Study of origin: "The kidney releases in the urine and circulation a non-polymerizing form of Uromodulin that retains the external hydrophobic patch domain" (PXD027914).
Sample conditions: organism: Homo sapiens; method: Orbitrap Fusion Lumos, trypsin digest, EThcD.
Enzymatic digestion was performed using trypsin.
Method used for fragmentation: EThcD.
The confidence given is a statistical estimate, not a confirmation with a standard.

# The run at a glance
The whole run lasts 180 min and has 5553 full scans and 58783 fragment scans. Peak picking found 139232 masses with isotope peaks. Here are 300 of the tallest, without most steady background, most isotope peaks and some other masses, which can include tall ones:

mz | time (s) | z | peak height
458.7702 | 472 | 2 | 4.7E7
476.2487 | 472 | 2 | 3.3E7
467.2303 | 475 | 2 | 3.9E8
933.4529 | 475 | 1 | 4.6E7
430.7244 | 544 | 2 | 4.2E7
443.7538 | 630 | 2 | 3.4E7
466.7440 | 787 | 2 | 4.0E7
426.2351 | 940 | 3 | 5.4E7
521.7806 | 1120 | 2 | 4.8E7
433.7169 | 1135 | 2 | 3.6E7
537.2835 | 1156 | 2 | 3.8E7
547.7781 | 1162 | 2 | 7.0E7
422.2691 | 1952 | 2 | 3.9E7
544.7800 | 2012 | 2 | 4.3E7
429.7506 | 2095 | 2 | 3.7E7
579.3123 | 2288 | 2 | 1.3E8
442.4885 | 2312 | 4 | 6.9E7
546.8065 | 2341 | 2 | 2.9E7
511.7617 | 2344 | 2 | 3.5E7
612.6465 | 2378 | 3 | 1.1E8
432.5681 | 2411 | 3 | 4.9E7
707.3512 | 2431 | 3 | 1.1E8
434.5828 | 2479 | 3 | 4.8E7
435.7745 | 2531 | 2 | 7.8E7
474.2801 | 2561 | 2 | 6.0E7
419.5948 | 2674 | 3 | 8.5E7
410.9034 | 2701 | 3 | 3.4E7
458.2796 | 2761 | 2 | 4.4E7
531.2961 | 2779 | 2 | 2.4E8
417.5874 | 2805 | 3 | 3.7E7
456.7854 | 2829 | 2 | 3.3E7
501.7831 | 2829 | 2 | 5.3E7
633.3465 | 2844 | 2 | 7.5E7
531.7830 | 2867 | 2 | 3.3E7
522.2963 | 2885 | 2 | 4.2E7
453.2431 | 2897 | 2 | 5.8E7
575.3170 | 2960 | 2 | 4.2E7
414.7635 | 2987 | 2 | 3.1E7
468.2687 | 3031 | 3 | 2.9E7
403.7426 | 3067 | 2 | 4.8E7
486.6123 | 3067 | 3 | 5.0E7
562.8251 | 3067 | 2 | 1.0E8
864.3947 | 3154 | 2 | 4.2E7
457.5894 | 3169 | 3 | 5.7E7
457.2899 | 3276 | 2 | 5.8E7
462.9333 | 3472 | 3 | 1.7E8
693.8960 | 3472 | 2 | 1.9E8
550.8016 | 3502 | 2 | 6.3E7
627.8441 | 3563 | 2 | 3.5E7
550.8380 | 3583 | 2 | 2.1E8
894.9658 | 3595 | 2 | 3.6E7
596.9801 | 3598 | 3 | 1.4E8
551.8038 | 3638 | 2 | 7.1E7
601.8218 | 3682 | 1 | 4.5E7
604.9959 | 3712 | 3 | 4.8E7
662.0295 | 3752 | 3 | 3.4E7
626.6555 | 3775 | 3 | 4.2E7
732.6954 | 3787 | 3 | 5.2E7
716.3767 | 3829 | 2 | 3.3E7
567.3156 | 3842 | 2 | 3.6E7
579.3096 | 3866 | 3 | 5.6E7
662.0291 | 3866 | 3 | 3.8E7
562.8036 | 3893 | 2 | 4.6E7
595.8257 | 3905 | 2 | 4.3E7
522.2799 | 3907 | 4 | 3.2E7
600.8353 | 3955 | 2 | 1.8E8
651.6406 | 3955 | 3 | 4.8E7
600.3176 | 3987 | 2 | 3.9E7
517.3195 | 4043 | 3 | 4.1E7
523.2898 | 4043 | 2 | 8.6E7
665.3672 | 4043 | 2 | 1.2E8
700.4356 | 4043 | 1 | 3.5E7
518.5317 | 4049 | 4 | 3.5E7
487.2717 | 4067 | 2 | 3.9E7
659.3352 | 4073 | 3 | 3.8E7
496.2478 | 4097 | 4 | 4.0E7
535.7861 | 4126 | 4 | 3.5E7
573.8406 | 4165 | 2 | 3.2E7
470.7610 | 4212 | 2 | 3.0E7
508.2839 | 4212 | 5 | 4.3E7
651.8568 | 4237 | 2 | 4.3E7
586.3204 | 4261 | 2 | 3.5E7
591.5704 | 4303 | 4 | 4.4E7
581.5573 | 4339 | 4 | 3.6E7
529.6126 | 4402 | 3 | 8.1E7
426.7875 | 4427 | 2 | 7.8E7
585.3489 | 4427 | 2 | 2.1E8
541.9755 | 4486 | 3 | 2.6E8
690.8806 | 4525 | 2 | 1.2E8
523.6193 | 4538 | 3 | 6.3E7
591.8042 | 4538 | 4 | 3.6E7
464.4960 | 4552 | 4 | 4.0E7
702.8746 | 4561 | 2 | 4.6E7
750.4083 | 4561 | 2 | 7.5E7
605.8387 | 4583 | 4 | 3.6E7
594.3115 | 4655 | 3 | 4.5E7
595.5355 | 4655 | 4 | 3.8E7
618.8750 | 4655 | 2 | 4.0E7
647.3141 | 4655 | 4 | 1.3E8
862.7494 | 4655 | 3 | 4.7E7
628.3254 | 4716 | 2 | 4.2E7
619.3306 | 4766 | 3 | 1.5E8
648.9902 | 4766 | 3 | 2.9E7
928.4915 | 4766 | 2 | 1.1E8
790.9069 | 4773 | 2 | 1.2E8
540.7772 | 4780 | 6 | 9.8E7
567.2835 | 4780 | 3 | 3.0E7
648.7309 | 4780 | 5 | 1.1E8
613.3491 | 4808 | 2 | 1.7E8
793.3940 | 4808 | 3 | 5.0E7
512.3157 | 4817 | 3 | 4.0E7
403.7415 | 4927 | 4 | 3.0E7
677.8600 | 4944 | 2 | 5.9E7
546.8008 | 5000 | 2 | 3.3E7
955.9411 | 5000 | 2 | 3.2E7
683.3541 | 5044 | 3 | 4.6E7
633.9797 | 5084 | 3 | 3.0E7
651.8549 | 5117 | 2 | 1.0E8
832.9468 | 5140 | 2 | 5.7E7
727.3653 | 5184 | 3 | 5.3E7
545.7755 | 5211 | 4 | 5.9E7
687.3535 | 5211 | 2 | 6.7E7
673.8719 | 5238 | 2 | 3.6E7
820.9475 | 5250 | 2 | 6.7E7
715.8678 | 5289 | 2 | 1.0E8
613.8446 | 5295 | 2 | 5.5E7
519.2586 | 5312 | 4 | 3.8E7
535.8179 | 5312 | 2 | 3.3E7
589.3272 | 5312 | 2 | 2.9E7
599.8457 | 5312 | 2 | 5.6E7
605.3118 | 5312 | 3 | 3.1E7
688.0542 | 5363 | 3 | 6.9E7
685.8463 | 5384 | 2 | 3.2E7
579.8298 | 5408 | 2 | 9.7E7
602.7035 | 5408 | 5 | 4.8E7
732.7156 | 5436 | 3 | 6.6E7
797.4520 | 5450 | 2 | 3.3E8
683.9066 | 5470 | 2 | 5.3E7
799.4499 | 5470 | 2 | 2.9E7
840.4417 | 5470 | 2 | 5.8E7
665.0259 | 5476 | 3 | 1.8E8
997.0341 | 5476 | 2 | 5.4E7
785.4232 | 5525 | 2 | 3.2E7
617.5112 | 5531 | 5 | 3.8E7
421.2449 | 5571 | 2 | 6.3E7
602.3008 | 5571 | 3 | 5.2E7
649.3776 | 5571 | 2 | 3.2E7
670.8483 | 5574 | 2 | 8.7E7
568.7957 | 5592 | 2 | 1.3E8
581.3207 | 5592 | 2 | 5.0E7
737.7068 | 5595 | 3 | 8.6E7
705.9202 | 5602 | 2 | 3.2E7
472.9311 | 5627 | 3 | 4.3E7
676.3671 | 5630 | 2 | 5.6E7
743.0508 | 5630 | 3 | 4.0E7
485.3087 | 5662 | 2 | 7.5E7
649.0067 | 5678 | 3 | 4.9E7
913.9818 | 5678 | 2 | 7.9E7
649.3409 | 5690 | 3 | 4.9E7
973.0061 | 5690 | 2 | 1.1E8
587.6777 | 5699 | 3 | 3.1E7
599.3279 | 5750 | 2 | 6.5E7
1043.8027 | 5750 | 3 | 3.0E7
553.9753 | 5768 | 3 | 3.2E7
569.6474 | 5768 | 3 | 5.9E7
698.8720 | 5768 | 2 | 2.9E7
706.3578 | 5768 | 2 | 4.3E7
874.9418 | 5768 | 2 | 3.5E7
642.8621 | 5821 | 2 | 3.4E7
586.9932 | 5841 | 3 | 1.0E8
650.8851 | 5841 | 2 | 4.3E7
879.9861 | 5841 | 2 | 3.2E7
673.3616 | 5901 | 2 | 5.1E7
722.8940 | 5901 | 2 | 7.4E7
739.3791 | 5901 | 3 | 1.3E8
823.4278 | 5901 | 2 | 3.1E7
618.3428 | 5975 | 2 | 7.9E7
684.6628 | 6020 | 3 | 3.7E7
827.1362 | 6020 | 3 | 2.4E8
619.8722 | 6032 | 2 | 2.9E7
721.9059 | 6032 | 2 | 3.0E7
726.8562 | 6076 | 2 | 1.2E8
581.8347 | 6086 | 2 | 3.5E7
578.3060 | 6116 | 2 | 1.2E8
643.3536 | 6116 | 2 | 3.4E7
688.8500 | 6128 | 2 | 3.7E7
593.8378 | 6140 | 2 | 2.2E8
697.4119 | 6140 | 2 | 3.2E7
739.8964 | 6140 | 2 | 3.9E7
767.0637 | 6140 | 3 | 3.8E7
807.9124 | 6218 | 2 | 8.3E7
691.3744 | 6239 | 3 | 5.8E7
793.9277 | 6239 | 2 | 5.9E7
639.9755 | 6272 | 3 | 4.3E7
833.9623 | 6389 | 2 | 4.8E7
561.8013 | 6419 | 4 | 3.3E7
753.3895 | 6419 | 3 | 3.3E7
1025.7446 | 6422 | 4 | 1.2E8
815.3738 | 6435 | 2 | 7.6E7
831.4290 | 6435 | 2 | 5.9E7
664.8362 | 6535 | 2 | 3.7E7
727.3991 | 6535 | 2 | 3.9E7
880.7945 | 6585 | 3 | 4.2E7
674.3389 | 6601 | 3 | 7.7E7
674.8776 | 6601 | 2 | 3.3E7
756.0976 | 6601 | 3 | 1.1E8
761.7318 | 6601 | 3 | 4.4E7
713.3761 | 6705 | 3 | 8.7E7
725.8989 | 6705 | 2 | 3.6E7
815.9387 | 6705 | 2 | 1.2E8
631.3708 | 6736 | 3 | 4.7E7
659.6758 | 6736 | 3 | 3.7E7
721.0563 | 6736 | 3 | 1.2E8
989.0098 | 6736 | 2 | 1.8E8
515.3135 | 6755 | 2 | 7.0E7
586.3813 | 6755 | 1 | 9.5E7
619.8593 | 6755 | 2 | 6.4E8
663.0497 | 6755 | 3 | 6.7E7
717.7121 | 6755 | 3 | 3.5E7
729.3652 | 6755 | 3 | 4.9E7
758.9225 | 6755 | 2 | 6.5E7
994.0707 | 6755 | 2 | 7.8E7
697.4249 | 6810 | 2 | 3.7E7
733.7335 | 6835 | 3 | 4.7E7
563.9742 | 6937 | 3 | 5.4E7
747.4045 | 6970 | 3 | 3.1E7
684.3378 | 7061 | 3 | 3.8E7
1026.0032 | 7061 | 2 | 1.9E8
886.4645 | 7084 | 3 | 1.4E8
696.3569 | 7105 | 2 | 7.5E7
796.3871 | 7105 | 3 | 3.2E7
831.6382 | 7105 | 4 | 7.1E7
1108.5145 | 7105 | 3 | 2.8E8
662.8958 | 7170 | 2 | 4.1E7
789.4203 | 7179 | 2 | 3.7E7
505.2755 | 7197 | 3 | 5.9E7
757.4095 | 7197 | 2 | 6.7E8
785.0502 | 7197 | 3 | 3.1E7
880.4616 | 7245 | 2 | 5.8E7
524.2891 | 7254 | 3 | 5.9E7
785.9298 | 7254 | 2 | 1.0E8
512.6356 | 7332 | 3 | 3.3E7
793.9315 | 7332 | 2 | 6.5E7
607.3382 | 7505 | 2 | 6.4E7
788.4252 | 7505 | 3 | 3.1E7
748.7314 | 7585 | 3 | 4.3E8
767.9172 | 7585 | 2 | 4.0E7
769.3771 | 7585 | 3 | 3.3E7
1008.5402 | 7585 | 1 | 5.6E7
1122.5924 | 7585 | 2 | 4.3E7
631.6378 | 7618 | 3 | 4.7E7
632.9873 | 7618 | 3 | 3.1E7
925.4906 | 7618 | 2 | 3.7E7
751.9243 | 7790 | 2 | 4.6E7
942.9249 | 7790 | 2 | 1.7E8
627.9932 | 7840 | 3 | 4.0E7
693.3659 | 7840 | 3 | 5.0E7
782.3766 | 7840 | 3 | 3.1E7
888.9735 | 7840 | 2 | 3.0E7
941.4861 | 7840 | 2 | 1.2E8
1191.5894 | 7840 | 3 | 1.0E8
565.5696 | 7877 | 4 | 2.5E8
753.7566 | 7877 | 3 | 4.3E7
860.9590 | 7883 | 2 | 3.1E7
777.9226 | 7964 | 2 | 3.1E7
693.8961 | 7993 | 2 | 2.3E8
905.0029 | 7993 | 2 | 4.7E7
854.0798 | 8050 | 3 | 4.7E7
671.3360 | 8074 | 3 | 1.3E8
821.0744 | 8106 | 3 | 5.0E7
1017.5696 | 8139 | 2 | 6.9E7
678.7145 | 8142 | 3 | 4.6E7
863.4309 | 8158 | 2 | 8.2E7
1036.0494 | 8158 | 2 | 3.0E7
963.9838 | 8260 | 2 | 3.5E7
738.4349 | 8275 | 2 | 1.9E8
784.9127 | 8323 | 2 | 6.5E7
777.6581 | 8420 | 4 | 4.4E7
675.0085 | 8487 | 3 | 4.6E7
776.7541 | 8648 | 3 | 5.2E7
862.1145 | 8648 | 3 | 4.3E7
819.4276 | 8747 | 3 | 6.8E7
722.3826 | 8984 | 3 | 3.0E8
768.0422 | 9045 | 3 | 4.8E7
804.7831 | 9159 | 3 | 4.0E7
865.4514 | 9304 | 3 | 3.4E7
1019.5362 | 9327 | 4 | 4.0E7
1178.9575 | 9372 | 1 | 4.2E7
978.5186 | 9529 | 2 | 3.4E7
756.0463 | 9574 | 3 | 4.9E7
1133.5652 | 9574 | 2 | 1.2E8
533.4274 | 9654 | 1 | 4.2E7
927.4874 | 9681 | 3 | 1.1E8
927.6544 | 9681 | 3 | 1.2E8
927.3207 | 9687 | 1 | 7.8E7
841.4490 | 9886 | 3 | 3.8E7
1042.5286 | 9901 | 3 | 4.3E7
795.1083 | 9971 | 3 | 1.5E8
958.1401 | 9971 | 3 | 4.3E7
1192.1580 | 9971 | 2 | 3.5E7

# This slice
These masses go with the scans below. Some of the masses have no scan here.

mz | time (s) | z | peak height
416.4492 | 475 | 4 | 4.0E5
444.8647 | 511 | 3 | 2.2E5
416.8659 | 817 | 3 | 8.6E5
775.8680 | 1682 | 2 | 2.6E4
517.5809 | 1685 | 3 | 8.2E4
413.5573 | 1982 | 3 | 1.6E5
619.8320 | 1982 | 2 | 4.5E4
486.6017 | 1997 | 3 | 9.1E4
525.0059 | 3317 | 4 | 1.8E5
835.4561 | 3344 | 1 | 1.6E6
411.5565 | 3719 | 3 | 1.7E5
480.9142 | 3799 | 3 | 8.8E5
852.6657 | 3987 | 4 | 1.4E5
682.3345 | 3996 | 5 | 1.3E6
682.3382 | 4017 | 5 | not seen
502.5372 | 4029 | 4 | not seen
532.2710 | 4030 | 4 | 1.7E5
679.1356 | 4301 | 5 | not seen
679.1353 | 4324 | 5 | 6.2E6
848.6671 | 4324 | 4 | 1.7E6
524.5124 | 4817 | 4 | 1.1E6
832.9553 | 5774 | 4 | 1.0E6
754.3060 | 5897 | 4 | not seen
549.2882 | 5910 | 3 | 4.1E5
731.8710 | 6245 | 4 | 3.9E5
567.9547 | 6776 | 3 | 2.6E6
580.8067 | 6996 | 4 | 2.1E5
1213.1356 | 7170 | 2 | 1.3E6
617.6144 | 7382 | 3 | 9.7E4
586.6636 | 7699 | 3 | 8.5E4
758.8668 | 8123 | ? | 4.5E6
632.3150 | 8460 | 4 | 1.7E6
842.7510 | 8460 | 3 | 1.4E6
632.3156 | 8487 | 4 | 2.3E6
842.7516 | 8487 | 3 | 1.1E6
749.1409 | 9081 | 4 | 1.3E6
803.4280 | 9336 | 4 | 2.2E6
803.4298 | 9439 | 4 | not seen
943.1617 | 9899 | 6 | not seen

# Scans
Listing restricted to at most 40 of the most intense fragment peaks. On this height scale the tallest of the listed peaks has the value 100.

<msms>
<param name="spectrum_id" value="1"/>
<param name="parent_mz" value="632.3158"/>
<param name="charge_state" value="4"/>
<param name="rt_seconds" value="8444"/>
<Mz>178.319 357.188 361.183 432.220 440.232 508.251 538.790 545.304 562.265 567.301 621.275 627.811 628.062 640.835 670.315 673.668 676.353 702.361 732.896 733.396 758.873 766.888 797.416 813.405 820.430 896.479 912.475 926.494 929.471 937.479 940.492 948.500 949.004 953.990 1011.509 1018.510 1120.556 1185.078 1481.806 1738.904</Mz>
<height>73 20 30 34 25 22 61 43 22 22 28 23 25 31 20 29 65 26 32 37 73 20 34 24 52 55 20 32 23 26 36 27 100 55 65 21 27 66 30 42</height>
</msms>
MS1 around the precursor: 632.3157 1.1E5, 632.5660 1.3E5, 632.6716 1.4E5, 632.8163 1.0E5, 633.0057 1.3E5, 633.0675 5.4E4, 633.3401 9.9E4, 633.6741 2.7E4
Top candidate: HETGEVLLDEPLKALEDEFGER (prob. 90%)
Explained peaks:
  361.183 y3
  440.232 b8(2+)
  508.251 y4
  562.265 b10(2+)
  621.275 z5
  627.811 precursor-H2O(4+)
  628.062 precursor-NH3(4+)
  670.315 c6
  673.668 b18(3+)
  702.361 y12(2+)
  758.873 z13(2+)
  896.479 c8
  929.471 z16(2+)
  937.479 y16(2+)
  953.990 c17(2+)
  1011.509 c9
  1018.510 c18(2+)
  1120.556 c20(2+)
  1185.078 c21(2+)

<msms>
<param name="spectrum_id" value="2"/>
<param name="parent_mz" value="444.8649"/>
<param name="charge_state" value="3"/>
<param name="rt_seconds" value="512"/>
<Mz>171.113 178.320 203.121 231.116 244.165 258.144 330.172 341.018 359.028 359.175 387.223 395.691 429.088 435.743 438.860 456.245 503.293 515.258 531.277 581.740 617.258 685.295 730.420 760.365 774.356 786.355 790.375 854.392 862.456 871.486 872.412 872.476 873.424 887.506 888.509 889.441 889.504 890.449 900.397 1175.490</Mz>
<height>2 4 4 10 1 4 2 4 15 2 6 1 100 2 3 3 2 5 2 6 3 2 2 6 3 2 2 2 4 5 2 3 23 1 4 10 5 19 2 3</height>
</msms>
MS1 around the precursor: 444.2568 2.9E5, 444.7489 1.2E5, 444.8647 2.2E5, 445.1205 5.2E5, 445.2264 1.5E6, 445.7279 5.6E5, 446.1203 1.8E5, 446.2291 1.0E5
Top candidate: VASDC[+57.0215]VHNSGMR (prob. 90%)
Explained peaks:
  171.113 b2
  258.144 b3
  438.860 precursor-H2O(3+)
  581.740 y10(2+)
  617.258 y11(2+)
  685.295 z6
  786.355 c7
  900.397 c8
  1175.490 c11

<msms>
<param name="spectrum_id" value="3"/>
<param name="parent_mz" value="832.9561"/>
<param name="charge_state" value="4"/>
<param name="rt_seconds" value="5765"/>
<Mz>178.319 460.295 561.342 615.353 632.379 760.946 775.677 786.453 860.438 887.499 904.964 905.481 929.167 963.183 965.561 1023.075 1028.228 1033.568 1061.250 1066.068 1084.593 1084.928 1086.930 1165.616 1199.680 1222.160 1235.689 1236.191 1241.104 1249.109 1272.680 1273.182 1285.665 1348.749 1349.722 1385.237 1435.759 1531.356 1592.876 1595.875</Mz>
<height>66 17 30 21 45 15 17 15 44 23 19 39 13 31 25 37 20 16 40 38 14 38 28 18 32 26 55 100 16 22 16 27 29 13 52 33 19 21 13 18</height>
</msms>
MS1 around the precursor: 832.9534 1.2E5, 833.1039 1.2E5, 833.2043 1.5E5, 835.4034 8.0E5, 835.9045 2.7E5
Top candidate: MVIVTAGPTIAQKPLPPPTDKPAEQPLGVPEH (prob. 90%)
Explained peaks:
  460.295 c4
  561.342 c5
  615.353 b6
  632.379 c6
  760.946 b15(2+)
  786.453 c8
  860.438 z8
  887.499 c9
  904.964 y17(2+)
  905.481 y26(3+)
  929.167 y27(3+)
  965.561 c19(2+)
  1023.075 c20(2+)
  1028.228 z30(3+)
  1033.568 y30(3+)
  1061.250 z31(3+)
  1066.068 z20(2+)
  1165.616 z22(2+)
  1199.680 c12
  1222.160 z23(2+)
  1235.689 c24(2+)
  1236.191 c24(2+)+i
  1272.680 z24(2+)
  1273.182 z24(2+)+i
  1285.665 z12
  1349.722 z26(2+)
  1385.237 z27(2+)
  1435.759 z28(2+)
  1531.356 c30(2+)
  1595.875 c31(2+)

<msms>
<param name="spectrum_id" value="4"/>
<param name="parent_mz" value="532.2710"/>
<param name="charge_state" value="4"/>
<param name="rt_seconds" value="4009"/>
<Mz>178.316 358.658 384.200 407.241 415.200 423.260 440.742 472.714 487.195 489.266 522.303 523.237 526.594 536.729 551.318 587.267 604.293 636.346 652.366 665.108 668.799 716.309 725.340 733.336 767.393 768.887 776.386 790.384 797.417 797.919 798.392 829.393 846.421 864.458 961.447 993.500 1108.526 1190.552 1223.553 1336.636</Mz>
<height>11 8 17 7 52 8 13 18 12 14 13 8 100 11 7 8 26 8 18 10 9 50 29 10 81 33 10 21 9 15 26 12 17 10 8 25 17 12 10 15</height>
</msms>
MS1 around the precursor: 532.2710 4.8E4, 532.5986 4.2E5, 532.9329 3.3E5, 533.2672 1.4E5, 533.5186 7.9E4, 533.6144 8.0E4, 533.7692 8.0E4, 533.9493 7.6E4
Top candidate: HAPNFLLVHPMNIDDAGHK (prob. 60%)
Explained peaks: none made
Likely co-fragmented peptide: KDLDDEIDTQYLK (3+), giving y3 423.260, y4 551.318, b5 587.267, y5 652.366, b6 716.309, y6 767.393, b7 829.393

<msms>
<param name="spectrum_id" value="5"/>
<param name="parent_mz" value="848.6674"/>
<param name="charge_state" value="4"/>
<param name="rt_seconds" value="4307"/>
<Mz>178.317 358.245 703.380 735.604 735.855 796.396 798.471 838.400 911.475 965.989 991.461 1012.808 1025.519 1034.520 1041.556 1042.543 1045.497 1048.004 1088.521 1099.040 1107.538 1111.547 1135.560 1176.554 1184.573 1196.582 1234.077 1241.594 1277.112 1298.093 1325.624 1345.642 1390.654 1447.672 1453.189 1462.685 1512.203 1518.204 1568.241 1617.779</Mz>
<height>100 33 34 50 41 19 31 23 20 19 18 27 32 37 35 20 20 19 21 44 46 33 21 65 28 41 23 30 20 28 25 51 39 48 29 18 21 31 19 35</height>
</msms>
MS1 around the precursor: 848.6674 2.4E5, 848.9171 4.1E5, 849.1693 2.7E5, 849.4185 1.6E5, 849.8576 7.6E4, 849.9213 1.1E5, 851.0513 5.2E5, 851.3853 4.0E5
Top candidate: IQVMVDHANNGEHYDQLIAADNEKGNQIVR (prob. 99%)
Explained peaks:
  358.245 c3
  703.380 c6
  798.471 z7
  911.475 c8
  965.989 z17(2+)
  991.461 c17(2+)
  1025.519 c9
  1034.520 z18(2+)
  1041.556 z9
  1045.497 z28(3+)
  1048.004 c18(2+)
  1099.040 z19(2+)
  1135.560 y20(2+)
  1176.554 c21(2+)
  1184.573 z21(2+)
  1196.582 c11
  1241.594 z22(2+)
  1277.112 z23(2+)
  1298.093 c23(2+)
  1325.624 c12
  1345.642 z24(2+)
  1390.654 c25(2+)
  1447.672 c26(2+)
  1462.685 c13
  1518.204 z27(2+)
  1568.241 c28(2+)
  1617.779 c29(2+)

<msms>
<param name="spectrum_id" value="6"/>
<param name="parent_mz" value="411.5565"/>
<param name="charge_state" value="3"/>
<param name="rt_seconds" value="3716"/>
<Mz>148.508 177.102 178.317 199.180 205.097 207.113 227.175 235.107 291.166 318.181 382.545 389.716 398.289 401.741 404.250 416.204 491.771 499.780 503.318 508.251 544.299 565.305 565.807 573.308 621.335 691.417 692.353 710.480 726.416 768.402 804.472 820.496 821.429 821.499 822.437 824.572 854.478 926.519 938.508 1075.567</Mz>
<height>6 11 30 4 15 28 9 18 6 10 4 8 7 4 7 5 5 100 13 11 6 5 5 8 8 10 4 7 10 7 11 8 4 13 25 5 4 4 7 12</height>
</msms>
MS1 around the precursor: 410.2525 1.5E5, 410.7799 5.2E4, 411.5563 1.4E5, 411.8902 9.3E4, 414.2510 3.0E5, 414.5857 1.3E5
Top candidate: SFGAQIFIGHR (prob. 99%)
Explained peaks:
  177.102 int(FG-CO)
  205.097 int(FG)
  207.113 a2
  235.107 b2
  318.181 int(FIG)
  382.545 y10(3+)
  491.771 z9(2+)
  499.780 y9(2+)
  508.251 c5
  565.305 z10(2+)
  565.807 z10(2+)+i
  573.308 y10(2+)
  621.335 c6
  726.416 z6
  768.402 c7
  854.478 z7
  926.519 z8+H
  938.508 c9
  1075.567 c10

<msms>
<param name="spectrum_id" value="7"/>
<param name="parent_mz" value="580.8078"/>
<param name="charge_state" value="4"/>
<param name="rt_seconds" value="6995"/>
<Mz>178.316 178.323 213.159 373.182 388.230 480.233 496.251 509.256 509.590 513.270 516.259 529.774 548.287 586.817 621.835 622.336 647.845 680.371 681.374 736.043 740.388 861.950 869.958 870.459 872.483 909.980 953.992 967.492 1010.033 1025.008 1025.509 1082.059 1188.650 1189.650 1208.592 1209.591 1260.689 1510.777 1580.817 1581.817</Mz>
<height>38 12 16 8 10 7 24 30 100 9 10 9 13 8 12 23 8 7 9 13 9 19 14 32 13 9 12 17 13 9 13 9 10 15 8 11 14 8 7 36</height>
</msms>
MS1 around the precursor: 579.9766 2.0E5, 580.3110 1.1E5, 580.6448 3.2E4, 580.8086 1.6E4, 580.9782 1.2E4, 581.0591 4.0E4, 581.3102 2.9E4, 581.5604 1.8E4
Top candidate: VRDDEIINAALQAADVGHLSGR (prob. 90%)
Explained peaks:
  388.230 c3
  647.845 y13(2+)
  740.388 y15(2+)
  909.980 z18(2+)
  967.492 z19(2+)
  1010.033 c19(2+)
  1025.008 z20(2+)
  1025.509 z20(2+)+i
  1082.059 c21(2+)

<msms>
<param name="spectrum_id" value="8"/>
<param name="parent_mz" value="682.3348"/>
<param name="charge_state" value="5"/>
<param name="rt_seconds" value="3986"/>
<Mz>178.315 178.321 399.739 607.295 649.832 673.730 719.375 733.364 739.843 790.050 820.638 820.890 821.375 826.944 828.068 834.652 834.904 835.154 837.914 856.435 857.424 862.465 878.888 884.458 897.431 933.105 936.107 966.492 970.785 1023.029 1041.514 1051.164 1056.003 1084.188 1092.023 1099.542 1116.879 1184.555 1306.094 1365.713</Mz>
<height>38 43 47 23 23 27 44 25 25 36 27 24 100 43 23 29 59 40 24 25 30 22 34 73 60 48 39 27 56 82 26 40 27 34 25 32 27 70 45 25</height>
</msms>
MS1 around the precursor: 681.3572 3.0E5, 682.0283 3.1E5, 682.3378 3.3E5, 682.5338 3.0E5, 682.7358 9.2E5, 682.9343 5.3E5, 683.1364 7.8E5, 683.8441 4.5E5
Against scan 5, this peptide measures about 16.00 Da heavier. Moved by the same mass, divided by the ion's charge: that scan's c6 to 719.375, c9 to 1041.514, c18(2+) to 1056.003, c21(2+) to 1184.555, c23(2+) to 1306.094.
Top candidate: IQVM[+15.9949]VDHANNGEHYDQLIAADNEKGNQIVR (prob. 90%)
Explained peaks:
  399.739 z7(2+)
  649.832 z12(2+)
  719.375 c6
  739.843 c13(2+)
  821.375 c14(2+)
  826.944 z15(2+)
  856.435 c7
  878.888 c15(2+)
  884.458 z16(2+)
  897.431 z24(3+)
  970.785 c26(3+)
  1041.514 c9
  1051.164 c28(3+)
  1056.003 c18(2+)
  1084.188 c29(3+)
  1184.555 c21(2+)
  1306.094 c23(2+)

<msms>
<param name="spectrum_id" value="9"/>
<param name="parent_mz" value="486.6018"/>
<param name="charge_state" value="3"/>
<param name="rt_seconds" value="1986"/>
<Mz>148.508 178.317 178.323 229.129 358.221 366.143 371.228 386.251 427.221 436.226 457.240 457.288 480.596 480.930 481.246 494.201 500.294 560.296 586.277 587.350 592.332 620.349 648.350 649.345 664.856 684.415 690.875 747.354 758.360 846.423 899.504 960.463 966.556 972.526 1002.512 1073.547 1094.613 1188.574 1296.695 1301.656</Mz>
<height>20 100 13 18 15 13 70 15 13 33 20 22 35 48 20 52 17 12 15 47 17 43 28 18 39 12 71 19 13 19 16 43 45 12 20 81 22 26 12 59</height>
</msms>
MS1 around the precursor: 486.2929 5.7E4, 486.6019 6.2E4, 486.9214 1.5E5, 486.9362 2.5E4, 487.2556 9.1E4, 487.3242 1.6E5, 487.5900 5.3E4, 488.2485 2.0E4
Top candidate: AMRPSNTLNAAIAK (prob. 99%)
Explained peaks:
  386.251 z4
  427.221 b8-H2O(2+)
  436.226 b8(2+)
  457.288 z5
  480.596 precursor-H2O(3+)
  480.930 precursor-H2O(3+)+i
  560.296 c5
  587.350 y6
  620.349 z12(2+)
  664.856 c13(2+)
  684.415 z7
  758.360 b7
  899.504 z9
  1002.512 c9
  1073.547 c10

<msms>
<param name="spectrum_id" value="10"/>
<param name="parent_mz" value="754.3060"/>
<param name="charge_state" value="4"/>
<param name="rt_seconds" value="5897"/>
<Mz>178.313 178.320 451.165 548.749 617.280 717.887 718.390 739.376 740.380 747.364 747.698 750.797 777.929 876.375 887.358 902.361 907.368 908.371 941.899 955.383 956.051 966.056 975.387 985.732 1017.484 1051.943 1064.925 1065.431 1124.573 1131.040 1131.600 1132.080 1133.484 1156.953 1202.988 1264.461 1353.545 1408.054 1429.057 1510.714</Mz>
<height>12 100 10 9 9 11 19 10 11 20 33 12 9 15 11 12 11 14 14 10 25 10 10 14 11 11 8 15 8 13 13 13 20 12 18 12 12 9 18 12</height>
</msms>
Top candidate: YMGMQQMMMDQMMQHQQHMGMPQR (prob. 90%)
Explained peaks:
  548.749 z9(2+)
  617.280 z10(2+)
  876.375 z14(2+)
  887.358 c7
  907.368 y22(3+)
  941.899 y15(2+)
  1064.925 z17(2+)
  1065.431 z17(2+)+i
  1156.953 c18(2+)
  1264.461 c10
  1429.057 c23(2+)

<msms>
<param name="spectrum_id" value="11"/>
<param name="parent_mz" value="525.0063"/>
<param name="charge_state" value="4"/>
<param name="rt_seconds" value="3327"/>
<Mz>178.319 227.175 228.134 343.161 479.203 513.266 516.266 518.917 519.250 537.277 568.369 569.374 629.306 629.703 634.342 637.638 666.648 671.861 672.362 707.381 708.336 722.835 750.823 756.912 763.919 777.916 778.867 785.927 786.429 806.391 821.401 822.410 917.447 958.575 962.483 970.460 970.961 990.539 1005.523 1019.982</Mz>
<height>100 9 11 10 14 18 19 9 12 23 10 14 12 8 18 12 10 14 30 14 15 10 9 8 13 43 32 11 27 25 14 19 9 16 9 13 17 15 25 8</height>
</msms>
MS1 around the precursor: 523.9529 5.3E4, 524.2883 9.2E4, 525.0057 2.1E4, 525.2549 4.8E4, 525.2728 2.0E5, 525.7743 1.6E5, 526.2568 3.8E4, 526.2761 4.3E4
Top candidate: VSGVADHYADSDEHALALAR (prob. 90%)
Explained peaks:
  637.638 y18(3+)
  666.648 y19(3+)
  708.336 z13(2+)
  750.823 c14(2+)
  917.447 c9
  970.460 c19(2+)
  970.961 c19(2+)+i
Likely co-fragmented peptide: AGVDGIFTNR (2+), giving b3 228.134, b4 343.161, b6 513.266, y4 537.277, y6 707.381, y7 822.410

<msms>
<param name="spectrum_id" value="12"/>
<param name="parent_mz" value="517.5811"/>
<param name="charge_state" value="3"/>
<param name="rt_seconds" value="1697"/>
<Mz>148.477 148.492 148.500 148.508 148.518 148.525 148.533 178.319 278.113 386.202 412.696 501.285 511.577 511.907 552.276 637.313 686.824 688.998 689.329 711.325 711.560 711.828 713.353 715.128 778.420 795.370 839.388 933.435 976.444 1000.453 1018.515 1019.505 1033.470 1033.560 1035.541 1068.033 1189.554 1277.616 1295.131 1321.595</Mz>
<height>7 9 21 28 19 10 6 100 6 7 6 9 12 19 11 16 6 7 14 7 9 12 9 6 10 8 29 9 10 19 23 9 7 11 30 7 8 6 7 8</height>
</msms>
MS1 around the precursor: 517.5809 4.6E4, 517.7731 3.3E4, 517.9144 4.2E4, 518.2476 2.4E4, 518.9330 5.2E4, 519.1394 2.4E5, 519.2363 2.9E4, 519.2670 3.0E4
Top candidate: YNGSISAEHGVGMTK (prob. 99%)
Explained peaks:
  278.113 b2
  511.577 precursor-H2O(3+)
  511.907 precursor-NH3(3+)
  552.276 c5
  637.313 y13(2+)
  711.325 c14(2+)
  711.828 c14(2+)+i
  713.353 z7
  839.388 c8
  976.444 c9
  1000.453 z10
  1033.470 c10
  1189.554 c12

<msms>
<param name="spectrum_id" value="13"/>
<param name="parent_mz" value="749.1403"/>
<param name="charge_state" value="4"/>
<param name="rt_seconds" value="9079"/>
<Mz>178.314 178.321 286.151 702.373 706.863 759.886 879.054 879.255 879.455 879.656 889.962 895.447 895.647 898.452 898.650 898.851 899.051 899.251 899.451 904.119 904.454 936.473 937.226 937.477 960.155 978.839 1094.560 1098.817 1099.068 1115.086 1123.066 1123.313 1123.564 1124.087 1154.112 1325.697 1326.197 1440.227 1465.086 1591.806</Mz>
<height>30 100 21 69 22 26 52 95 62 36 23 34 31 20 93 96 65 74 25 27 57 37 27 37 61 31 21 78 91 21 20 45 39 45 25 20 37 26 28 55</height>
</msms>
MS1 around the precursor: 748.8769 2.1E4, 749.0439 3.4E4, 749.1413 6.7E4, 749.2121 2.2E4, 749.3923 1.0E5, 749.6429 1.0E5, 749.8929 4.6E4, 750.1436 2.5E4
Top candidate: VALPNVGQAFSDFLDLQFKPTSKEEGR (prob. 90%)
Explained peaks:
  702.373 z12(2+)
  759.886 z13(2+)
  889.962 z15(2+)
  904.119 y24(3+)
  904.454 y24(3+)+i
  936.473 z25(3+)
  960.155 z26(3+)
  1325.697 c24(2+)
  1326.197 c24(2+)+i
  1591.806 c15

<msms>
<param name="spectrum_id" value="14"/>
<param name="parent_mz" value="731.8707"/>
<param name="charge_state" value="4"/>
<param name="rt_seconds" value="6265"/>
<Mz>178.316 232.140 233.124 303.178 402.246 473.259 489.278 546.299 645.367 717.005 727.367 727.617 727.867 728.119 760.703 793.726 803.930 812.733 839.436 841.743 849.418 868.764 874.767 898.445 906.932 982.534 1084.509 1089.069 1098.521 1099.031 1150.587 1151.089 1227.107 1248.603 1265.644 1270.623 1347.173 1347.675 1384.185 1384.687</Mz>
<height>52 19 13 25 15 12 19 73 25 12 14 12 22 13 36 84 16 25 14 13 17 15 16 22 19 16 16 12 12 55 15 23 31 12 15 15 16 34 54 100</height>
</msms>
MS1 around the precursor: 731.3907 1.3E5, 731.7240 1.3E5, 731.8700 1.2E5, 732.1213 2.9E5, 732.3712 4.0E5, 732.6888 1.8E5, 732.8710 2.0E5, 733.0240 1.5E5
Top candidate: NTYVMHSEGVLSAYKDNASVIVGSVAGR (prob. 99%)
Explained peaks:
  232.140 y2
  233.124 c2
  303.178 y3
  402.246 y4
  473.259 z5
  489.278 y5
  546.299 y6
  645.367 y7
  727.367 precursor-H2O(4+)
  727.617 precursor-NH3(4+)
  727.867 precursor-NH3(4+)+i
  728.119 precursor-NH3(4+)+2i
  760.703 b21(3+)
  793.726 b22(3+)
  803.930 y16(2+)
  812.733 b23(3+)
  839.436 z17(2+)
  841.743 b24(3+)
  849.418 c15(2+)
  874.767 b25(3+)
  898.445 b26(3+)
  906.932 c16(2+)
  1150.587 z23(2+)
  1151.089 z23(2+)+i
  1227.107 c23(2+)
  1248.603 c11
  1265.644 z25(2+)
  1270.623 c24(2+)
  1347.173 b26(2+)
  1347.675 b26(2+)+i
  1384.185 c27(2+)
  1384.687 c27(2+)+i

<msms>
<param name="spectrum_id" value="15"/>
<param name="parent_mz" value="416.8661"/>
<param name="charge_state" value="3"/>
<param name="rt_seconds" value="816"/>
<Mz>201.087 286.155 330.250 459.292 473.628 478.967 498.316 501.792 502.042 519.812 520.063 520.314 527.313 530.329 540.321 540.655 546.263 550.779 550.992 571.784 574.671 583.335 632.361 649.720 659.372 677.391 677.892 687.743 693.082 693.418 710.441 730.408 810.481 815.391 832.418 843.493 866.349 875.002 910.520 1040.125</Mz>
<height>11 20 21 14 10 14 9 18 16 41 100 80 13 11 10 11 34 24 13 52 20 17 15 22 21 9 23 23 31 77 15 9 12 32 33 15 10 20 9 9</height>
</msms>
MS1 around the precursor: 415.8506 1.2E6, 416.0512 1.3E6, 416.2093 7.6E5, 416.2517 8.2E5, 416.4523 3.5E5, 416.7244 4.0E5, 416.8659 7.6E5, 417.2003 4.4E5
Top candidate: C[+57.0215]DC[+57.0215]NVSIRPK (prob. 60%)
Explained peaks:
  866.349 c7

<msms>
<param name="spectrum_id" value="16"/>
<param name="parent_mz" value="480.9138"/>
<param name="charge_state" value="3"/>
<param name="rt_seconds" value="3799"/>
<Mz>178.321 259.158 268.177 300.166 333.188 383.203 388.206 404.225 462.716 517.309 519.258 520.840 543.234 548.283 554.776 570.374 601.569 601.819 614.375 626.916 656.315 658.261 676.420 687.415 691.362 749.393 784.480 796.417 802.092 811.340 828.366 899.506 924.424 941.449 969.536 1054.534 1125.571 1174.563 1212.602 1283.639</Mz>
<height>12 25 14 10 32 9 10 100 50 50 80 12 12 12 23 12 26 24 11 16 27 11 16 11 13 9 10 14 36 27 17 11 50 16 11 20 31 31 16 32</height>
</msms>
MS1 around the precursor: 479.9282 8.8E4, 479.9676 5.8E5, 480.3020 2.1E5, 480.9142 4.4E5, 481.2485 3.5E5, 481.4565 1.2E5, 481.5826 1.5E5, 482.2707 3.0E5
Top candidate: LHDC[+57.0215]DLGLLASAR (prob. 99%)
Explained peaks:
  259.158 y5(2+)
  268.177 c2
  333.188 y3
  383.203 c3
  388.206 z4
  404.225 y4
  462.716 b8(2+)
  517.309 y5
  519.258 b9(2+)
  543.234 c4
  554.776 b10(2+)
  614.375 z6
  656.315 z12(2+)
  658.261 c5
  687.415 y7
  784.480 z8
  811.340 b7
  828.366 c7
  899.506 z9
  924.424 b8
  941.449 c8
  1054.534 c9
  1125.571 c10
  1174.563 z11
  1212.602 c11
  1283.639 c12

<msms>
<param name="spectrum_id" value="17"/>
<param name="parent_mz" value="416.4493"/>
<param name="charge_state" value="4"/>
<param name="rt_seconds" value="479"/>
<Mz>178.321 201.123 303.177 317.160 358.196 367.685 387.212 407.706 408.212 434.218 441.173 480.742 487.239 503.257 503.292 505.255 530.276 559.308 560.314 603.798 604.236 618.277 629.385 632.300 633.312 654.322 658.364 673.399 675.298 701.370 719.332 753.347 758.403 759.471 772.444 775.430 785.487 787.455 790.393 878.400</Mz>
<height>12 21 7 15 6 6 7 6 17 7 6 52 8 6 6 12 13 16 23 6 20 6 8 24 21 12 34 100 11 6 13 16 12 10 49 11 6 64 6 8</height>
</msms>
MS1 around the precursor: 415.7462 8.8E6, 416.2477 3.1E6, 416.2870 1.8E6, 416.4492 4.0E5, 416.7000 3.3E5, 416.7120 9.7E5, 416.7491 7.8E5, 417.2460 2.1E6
Top candidate: HSDTYVSAYGHNRR (prob. 99%)
Explained peaks:
  408.212 y10(3+)
  441.173 b4
  480.742 y8(2+)
  530.276 y9(2+)
  603.798 z10(2+)
  604.236 b5
  618.277 c11(2+)
  654.322 z11(2+)
  675.298 c12(2+)
  753.347 c13(2+)
  878.400 c8

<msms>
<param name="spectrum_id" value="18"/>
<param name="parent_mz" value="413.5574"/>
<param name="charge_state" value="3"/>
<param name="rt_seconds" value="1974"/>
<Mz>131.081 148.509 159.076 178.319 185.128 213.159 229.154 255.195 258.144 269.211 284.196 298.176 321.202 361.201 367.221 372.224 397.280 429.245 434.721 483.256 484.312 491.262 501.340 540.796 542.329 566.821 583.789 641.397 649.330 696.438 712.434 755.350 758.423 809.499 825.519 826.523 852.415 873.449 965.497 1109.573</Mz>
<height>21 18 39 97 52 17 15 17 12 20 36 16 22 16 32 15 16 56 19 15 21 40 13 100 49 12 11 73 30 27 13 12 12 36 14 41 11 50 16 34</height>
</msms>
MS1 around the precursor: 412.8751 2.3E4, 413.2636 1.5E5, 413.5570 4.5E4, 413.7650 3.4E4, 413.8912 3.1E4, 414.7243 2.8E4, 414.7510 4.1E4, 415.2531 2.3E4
Top candidate: SAVLIC[+57.0215]PDHVK (prob. 99%)
Explained peaks:
  131.081 a2
  159.076 b2
  229.154 y2-NH3
  258.144 b3
  284.196 int(AVL)
  367.221 z3
  397.280 int(AVLI)
  434.721 y7(2+)
  483.256 z8(2+)
  484.312 b5
  491.262 y8(2+)
  501.340 c5
  540.796 y9(2+)
  755.350 y6
  758.423 c7
  852.415 z7
  873.449 c8
  965.497 z8
  1109.573 c10

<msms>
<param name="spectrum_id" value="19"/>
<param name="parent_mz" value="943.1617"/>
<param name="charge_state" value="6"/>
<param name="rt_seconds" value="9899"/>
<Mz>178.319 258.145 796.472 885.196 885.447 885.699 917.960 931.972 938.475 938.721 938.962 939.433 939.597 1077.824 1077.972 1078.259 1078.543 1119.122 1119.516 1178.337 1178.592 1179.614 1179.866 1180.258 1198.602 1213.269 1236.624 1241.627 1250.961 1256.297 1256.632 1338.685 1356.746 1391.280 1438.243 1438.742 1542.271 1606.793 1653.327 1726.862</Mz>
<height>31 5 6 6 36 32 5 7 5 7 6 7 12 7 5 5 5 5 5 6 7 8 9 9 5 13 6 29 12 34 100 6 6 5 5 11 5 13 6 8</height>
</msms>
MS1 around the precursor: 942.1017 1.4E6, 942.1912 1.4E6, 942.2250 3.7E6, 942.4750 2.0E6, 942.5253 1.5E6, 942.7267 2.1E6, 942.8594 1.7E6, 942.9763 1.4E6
Top candidate: no reliable match

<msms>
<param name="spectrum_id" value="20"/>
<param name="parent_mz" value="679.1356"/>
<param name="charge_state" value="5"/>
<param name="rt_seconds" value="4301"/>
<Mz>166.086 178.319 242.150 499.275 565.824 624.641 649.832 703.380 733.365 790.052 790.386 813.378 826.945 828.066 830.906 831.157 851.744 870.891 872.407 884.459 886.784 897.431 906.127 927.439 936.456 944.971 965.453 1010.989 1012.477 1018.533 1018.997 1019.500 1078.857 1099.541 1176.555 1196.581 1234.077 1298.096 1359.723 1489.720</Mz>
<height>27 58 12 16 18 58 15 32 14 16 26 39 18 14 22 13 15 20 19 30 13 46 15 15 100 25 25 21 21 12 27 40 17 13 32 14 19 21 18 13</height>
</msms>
Same neutral mass as scan 5, at another charge and at about the same time. The peaks in common include scan 5's c6, c11, c21(2+) and c23(2+).
Top candidate: IQVMVDHANNGEHYDQLIAADNEKGNQIVR (prob. 99%)
Explained peaks:
  242.150 b2
  649.832 z12(2+)
  703.380 c6
  790.052 z21(3+)
  790.386 z21(3+)+i
  813.378 c14(2+)
  826.945 z15(2+)
  828.066 z22(3+)
  851.744 z23(3+)
  870.891 c15(2+)
  884.459 z16(2+)
  897.431 z24(3+)
  927.439 c25(3+)
  965.453 c26(3+)
  1012.477 z27(3+)
  1078.857 c29(3+)
  1176.555 c21(2+)
  1196.581 c11
  1298.096 c23(2+)

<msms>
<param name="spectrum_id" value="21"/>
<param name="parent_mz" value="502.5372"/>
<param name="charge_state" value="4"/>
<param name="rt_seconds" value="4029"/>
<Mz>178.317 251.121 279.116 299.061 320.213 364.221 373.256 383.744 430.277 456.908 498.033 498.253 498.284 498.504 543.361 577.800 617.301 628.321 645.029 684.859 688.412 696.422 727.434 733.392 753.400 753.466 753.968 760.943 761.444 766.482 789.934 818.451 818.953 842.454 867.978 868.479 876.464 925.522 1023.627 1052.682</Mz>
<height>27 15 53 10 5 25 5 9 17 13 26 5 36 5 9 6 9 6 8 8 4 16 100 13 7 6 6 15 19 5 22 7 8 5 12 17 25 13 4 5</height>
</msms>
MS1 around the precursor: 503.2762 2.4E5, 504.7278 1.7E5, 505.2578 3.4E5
Top candidate: QKVGLLPTVVTTHEDITR (prob. 99%)
Explained peaks:
  320.213 b6(2+)
  373.256 c3
  430.277 c4
  456.908 y12(3+)
  498.033 precursor-H2O(4+)
  498.284 precursor-NH3(4+)
  543.361 c5
  577.800 z10(2+)
  617.301 z5
  628.321 z11(2+)
  684.859 y12(2+)
  696.422 c13(2+)
  733.392 z13(2+)
  760.943 c14(2+)
  761.444 c14(2+)+i
  789.934 z14(2+)
  818.451 c15(2+)
  818.953 c15(2+)+i
  867.978 z16(2+)
  868.479 z16(2+)+i
  925.522 c17(2+)
  1052.682 c10

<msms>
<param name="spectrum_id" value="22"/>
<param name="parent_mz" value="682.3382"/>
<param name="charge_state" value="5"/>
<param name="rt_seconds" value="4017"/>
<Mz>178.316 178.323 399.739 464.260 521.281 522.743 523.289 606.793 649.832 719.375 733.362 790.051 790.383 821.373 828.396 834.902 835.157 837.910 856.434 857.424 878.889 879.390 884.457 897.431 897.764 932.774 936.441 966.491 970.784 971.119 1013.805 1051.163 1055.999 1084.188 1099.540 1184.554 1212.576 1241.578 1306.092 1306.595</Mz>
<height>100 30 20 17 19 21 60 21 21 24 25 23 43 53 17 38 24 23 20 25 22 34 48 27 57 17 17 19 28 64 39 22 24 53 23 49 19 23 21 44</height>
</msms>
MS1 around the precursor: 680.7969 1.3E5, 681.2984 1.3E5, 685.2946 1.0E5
Same precursor as scan 8. Shared peaks include that scan's c23(2+), c26(3+), c28(3+), c29(3+), z7(2+), z12(2+), z16(2+) and z24(3+).
Top candidate: IQVM[+15.9949]VDHANNGEHYDQLIAADNEKGNQIVR (prob. 90%)
Explained peaks:
  399.739 z7(2+)
  464.260 z8(2+)
  521.281 z9(2+)
  606.793 c11(2+)
  649.832 z12(2+)
  719.375 c6
  821.373 c14(2+)
  856.434 c7
  878.889 c15(2+)
  879.390 c15(2+)+i
  884.457 z16(2+)
  897.431 z24(3+)
  897.764 z24(3+)+i
  932.774 c25(3+)
  970.784 c26(3+)
  971.119 c26(3+)+i
  1051.163 c28(3+)
  1055.999 c18(2+)
  1084.188 c29(3+)
  1184.554 c21(2+)
  1212.576 c11
  1241.578 c22(2+)
  1306.092 c23(2+)
  1306.595 b12-H2O

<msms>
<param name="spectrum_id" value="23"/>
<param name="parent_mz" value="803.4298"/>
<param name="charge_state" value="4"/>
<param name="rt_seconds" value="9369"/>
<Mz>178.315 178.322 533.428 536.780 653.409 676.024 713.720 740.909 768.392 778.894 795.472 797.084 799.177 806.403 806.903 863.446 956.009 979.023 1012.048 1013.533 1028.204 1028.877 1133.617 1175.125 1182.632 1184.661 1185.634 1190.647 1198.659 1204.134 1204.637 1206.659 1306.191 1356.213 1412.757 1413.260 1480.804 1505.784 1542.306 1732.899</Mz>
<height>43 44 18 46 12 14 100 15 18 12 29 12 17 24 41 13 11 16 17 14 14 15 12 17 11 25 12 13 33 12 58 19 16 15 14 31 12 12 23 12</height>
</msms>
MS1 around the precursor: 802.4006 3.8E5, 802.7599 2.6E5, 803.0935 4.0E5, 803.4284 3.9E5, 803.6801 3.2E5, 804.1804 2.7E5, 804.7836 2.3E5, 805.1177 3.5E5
Top candidate: HKLAVSTLEDLAQGSFQTVIPEIDTLDAAK (prob. 60%)
Explained peaks:
  536.780 y10(2+)
  653.409 c6
  676.024 b19(3+)
  713.720 b20(3+)
  740.909 c14(2+)
  799.177 precursor-NH3(4+)
  1013.533 b19(2+)
  1185.634 y11
  1190.647 b11-NH3
  1356.213 c25(2+)
  1412.757 c26(2+)
  1413.260 c26(2+)+i
  1480.804 c14
  1505.784 c28(2+)
  1732.899 z16+H

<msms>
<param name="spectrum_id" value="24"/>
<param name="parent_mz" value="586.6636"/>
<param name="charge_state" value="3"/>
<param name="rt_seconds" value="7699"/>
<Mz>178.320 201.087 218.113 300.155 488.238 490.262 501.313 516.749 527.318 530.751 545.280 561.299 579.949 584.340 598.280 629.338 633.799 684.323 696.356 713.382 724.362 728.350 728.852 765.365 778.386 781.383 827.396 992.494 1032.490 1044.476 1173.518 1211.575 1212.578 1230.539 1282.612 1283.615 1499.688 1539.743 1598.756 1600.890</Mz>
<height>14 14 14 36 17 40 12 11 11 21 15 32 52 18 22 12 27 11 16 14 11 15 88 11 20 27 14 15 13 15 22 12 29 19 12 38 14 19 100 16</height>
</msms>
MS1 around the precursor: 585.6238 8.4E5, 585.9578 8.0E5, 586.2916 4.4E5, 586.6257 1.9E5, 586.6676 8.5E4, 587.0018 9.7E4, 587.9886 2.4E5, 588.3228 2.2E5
Top candidate: AEGILGGSSTGTLLAAALR (prob. 60%)
Explained peaks:
  201.087 b2
  218.113 c2
  501.313 y5
  629.338 y14-NH3(2+)
  1600.890 c18
Likely co-fragmented peptide: AEVPLGEMFGYATDVR (3+), giving b3 300.155, y4 490.262, y5 561.299, b7 696.356, y6 724.362, y7 781.383, b8 827.396

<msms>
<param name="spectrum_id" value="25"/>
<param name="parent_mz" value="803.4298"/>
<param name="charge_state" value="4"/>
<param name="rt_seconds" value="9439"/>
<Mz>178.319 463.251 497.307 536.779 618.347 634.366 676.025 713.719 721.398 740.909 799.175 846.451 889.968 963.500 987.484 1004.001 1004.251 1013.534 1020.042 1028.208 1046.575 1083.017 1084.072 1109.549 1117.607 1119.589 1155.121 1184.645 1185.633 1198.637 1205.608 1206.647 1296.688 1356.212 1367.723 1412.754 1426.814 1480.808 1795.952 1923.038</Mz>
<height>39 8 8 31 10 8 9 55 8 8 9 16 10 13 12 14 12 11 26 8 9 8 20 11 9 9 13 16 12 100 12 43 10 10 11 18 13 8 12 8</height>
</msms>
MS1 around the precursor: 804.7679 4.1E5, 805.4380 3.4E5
Top candidate: HKLAVSTLEDLAQGSFQTVIPEIDTLDAAK (prob. 60%)
Explained peaks:
  536.779 y10(2+)
  618.347 y6
  676.025 b19(3+)
  713.719 b20(3+)
  740.909 c14(2+)
  799.175 precursor-NH3(4+)
  846.451 y8
  1013.534 b19(2+)
  1185.633 y11
  1356.212 c25(2+)
  1412.754 c26(2+)
  1480.808 c14

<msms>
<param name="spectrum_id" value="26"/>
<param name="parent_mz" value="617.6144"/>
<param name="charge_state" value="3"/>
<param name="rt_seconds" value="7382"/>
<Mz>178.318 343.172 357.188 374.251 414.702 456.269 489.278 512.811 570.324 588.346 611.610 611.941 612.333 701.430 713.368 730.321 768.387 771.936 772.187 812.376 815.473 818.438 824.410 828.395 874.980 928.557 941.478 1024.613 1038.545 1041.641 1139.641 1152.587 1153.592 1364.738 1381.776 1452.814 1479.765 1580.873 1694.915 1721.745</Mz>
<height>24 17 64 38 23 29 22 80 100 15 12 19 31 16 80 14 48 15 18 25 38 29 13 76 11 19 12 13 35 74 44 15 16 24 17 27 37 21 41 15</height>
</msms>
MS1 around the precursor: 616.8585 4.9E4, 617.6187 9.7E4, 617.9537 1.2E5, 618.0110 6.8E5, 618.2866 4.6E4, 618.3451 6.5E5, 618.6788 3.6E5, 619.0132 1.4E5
Top candidate: NNMVEAAAEASEELMNK (prob. 60%)
Explained peaks:
  611.610 precursor-H2O(3+)
  611.941 precursor-NH3(3+)
  730.321 b7
  1721.745 c16

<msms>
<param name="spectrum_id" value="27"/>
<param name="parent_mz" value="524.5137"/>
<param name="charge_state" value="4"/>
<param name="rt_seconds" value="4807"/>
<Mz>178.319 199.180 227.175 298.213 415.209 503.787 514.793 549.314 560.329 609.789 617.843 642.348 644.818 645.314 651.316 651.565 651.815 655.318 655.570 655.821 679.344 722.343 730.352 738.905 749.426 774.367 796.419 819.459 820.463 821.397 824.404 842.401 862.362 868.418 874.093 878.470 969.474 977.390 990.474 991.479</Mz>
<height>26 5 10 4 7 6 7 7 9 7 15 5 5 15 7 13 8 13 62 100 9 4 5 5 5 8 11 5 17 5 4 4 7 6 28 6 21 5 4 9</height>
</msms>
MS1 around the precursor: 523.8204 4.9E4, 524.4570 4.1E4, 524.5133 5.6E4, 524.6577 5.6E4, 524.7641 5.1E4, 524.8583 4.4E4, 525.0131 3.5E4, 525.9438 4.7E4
Top candidate: PTPHVETVKIDELDC[+57.0215]WR (prob. 99%)
Explained peaks:
  415.209 b4-H2O
  503.787 c9(2+)
  549.314 c5
  560.329 c10(2+)
  609.789 z9(2+)
  617.843 c11(2+)
  738.905 c13(2+)
  774.367 z12(2+)
  796.419 c14(2+)
  862.362 z6
  878.470 c8
  969.474 c16(2+)
  977.390 z7
  991.479 z16(2+)

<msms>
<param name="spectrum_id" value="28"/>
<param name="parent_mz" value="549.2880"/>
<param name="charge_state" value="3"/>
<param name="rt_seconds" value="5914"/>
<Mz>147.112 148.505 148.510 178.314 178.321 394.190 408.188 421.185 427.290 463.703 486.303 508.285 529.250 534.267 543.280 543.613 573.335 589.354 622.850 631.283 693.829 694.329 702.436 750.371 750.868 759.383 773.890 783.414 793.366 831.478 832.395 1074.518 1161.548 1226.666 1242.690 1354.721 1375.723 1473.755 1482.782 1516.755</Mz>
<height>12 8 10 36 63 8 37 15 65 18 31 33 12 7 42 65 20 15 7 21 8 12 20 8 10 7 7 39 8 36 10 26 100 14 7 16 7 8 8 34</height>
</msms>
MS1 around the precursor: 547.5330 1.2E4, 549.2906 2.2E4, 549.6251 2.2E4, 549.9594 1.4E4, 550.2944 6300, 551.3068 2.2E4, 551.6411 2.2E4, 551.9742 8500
Top candidate: M[+15.9949]QQLNPSEISEIIK (prob. 99%)
Explained peaks:
  147.112 y1
  421.185 c3
  486.303 z4
  508.285 y9(2+)
  534.267 c4
  543.280 precursor-H2O(3+)
  543.613 precursor-NH3(3+)
  573.335 z5
  589.354 y5
  631.283 b5
  702.436 y6
  831.478 y7
  832.395 c7
  1074.518 c9
  1161.548 c10
  1226.666 z11
  1242.690 y11
  1354.721 z12
  1482.782 z13
  1516.755 c13

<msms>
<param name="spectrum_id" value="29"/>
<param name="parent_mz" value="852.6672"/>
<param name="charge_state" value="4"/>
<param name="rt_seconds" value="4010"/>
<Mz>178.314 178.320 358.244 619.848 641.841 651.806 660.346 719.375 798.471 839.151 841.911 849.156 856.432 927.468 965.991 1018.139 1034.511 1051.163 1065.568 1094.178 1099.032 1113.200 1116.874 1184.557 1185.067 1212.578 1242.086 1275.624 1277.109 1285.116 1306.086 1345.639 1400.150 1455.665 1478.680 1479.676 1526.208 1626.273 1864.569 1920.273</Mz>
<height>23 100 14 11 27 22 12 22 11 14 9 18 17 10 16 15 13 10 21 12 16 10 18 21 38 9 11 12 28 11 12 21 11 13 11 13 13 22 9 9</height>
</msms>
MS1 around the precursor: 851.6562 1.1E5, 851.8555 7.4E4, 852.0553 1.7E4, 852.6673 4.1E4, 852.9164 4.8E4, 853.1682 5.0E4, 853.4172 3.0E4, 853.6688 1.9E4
The same neutral mass as scan 8, at another charge and at about the same time. Shared peaks include that scan's c6, c7, c21(2+), c23(2+) and c28(3+).
Top candidate: IQVM[+15.9949]VDHANNGEHYDQLIAADNEKGNQIVR (prob. 90%)
Explained peaks:
  358.244 c3
  719.375 c6
  798.471 z7
  856.432 c7
  927.468 c8
  965.991 z17(2+)
  1034.511 z18(2+)
  1051.163 c28(3+)
  1099.032 z19(2+)
  1184.557 c21(2+)
  1185.067 c21(2+)+i
  1212.578 c11
  1277.109 z23(2+)
  1285.116 y23(2+)
  1306.086 c23(2+)
  1345.639 z24(2+)
  1455.665 c26(2+)
  1478.680 c13
  1479.676 c13+i
  1526.208 z27(2+)

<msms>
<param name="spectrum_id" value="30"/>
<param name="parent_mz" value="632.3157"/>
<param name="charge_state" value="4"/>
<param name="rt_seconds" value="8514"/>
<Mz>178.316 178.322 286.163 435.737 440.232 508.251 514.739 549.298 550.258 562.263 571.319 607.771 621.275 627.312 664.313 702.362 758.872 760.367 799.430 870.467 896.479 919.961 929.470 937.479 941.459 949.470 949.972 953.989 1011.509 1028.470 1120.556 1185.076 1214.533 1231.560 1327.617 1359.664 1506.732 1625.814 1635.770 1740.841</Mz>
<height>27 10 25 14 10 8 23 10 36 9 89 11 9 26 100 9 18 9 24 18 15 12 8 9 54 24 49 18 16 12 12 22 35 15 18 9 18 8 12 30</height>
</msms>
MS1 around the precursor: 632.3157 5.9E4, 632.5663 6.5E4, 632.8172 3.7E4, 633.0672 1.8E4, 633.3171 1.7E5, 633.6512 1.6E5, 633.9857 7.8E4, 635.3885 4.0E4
Same precursor as scan 1. The peaks in common include that scan's c20(2+), c21(2+), y4, y12(2+), y16(2+), z5, z13(2+) and z16(2+).
Top candidate: HETGEVLLDEPLKALEDEFGER (prob. 90%)
Explained peaks:
  440.232 b8(2+)
  508.251 y4
  549.298 b15(3+)
  562.263 b10(2+)
  621.275 z5
  702.362 y12(2+)
  758.872 z13(2+)
  896.479 c8
  929.470 z16(2+)
  937.479 y16(2+)
  953.989 c17(2+)
  1011.509 c9
  1120.556 c20(2+)
  1185.076 c21(2+)

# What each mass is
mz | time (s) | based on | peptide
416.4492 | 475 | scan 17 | HSDTYVSAYGHNRR
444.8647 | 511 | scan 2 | VASDC[+57.0215]VHNSGMR
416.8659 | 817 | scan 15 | C[+57.0215]DC[+57.0215]NVSIRPK (uncertain)
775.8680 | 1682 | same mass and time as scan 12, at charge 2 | YNGSISAEHGVGMTK
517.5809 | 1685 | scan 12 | YNGSISAEHGVGMTK
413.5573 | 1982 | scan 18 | SAVLIC[+57.0215]PDHVK
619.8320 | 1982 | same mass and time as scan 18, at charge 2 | SAVLIC[+57.0215]PDHVK
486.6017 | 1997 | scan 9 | AMRPSNTLNAAIAK
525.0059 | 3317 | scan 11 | VSGVADHYADSDEHALALAR
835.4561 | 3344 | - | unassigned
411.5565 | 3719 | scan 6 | SFGAQIFIGHR
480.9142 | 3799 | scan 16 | LHDC[+57.0215]DLGLLASAR
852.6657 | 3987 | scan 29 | IQVM[+15.9949]VDHANNGEHYDQLIAADNEKGNQIVR
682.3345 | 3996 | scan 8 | IQVM[+15.9949]VDHANNGEHYDQLIAADNEKGNQIVR
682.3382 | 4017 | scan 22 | IQVM[+15.9949]VDHANNGEHYDQLIAADNEKGNQIVR
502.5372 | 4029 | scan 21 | QKVGLLPTVVTTHEDITR
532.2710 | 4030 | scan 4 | HAPNFLLVHPMNIDDAGHK (uncertain)
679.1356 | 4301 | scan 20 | IQVMVDHANNGEHYDQLIAADNEKGNQIVR
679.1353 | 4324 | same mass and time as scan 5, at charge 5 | IQVMVDHANNGEHYDQLIAADNEKGNQIVR
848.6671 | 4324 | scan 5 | IQVMVDHANNGEHYDQLIAADNEKGNQIVR
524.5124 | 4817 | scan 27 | PTPHVETVKIDELDC[+57.0215]WR
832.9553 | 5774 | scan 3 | MVIVTAGPTIAQKPLPPPTDKPAEQPLGVPEH
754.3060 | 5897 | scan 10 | YMGMQQMMMDQMMQHQQHMGMPQR
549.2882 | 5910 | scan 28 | M[+15.9949]QQLNPSEISEIIK
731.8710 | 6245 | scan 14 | NTYVMHSEGVLSAYKDNASVIVGSVAGR
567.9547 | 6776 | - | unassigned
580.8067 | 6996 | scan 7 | VRDDEIINAALQAADVGHLSGR
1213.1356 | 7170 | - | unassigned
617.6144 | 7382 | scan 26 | NNMVEAAAEASEELMNK (uncertain)
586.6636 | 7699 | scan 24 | AEGILGGSSTGTLLAAALR (uncertain)
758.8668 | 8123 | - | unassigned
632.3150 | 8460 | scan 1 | HETGEVLLDEPLKALEDEFGER
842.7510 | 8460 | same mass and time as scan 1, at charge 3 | HETGEVLLDEPLKALEDEFGER
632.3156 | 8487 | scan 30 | HETGEVLLDEPLKALEDEFGER
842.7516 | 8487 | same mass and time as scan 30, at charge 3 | HETGEVLLDEPLKALEDEFGER
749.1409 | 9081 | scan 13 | VALPNVGQAFSDFLDLQFKPTSKEEGR
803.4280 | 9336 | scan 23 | HKLAVSTLEDLAQGSFQTVIPEIDTLDAAK (uncertain)
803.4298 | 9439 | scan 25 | HKLAVSTLEDLAQGSFQTVIPEIDTLDAAK (uncertain)
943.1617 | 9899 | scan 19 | unassigned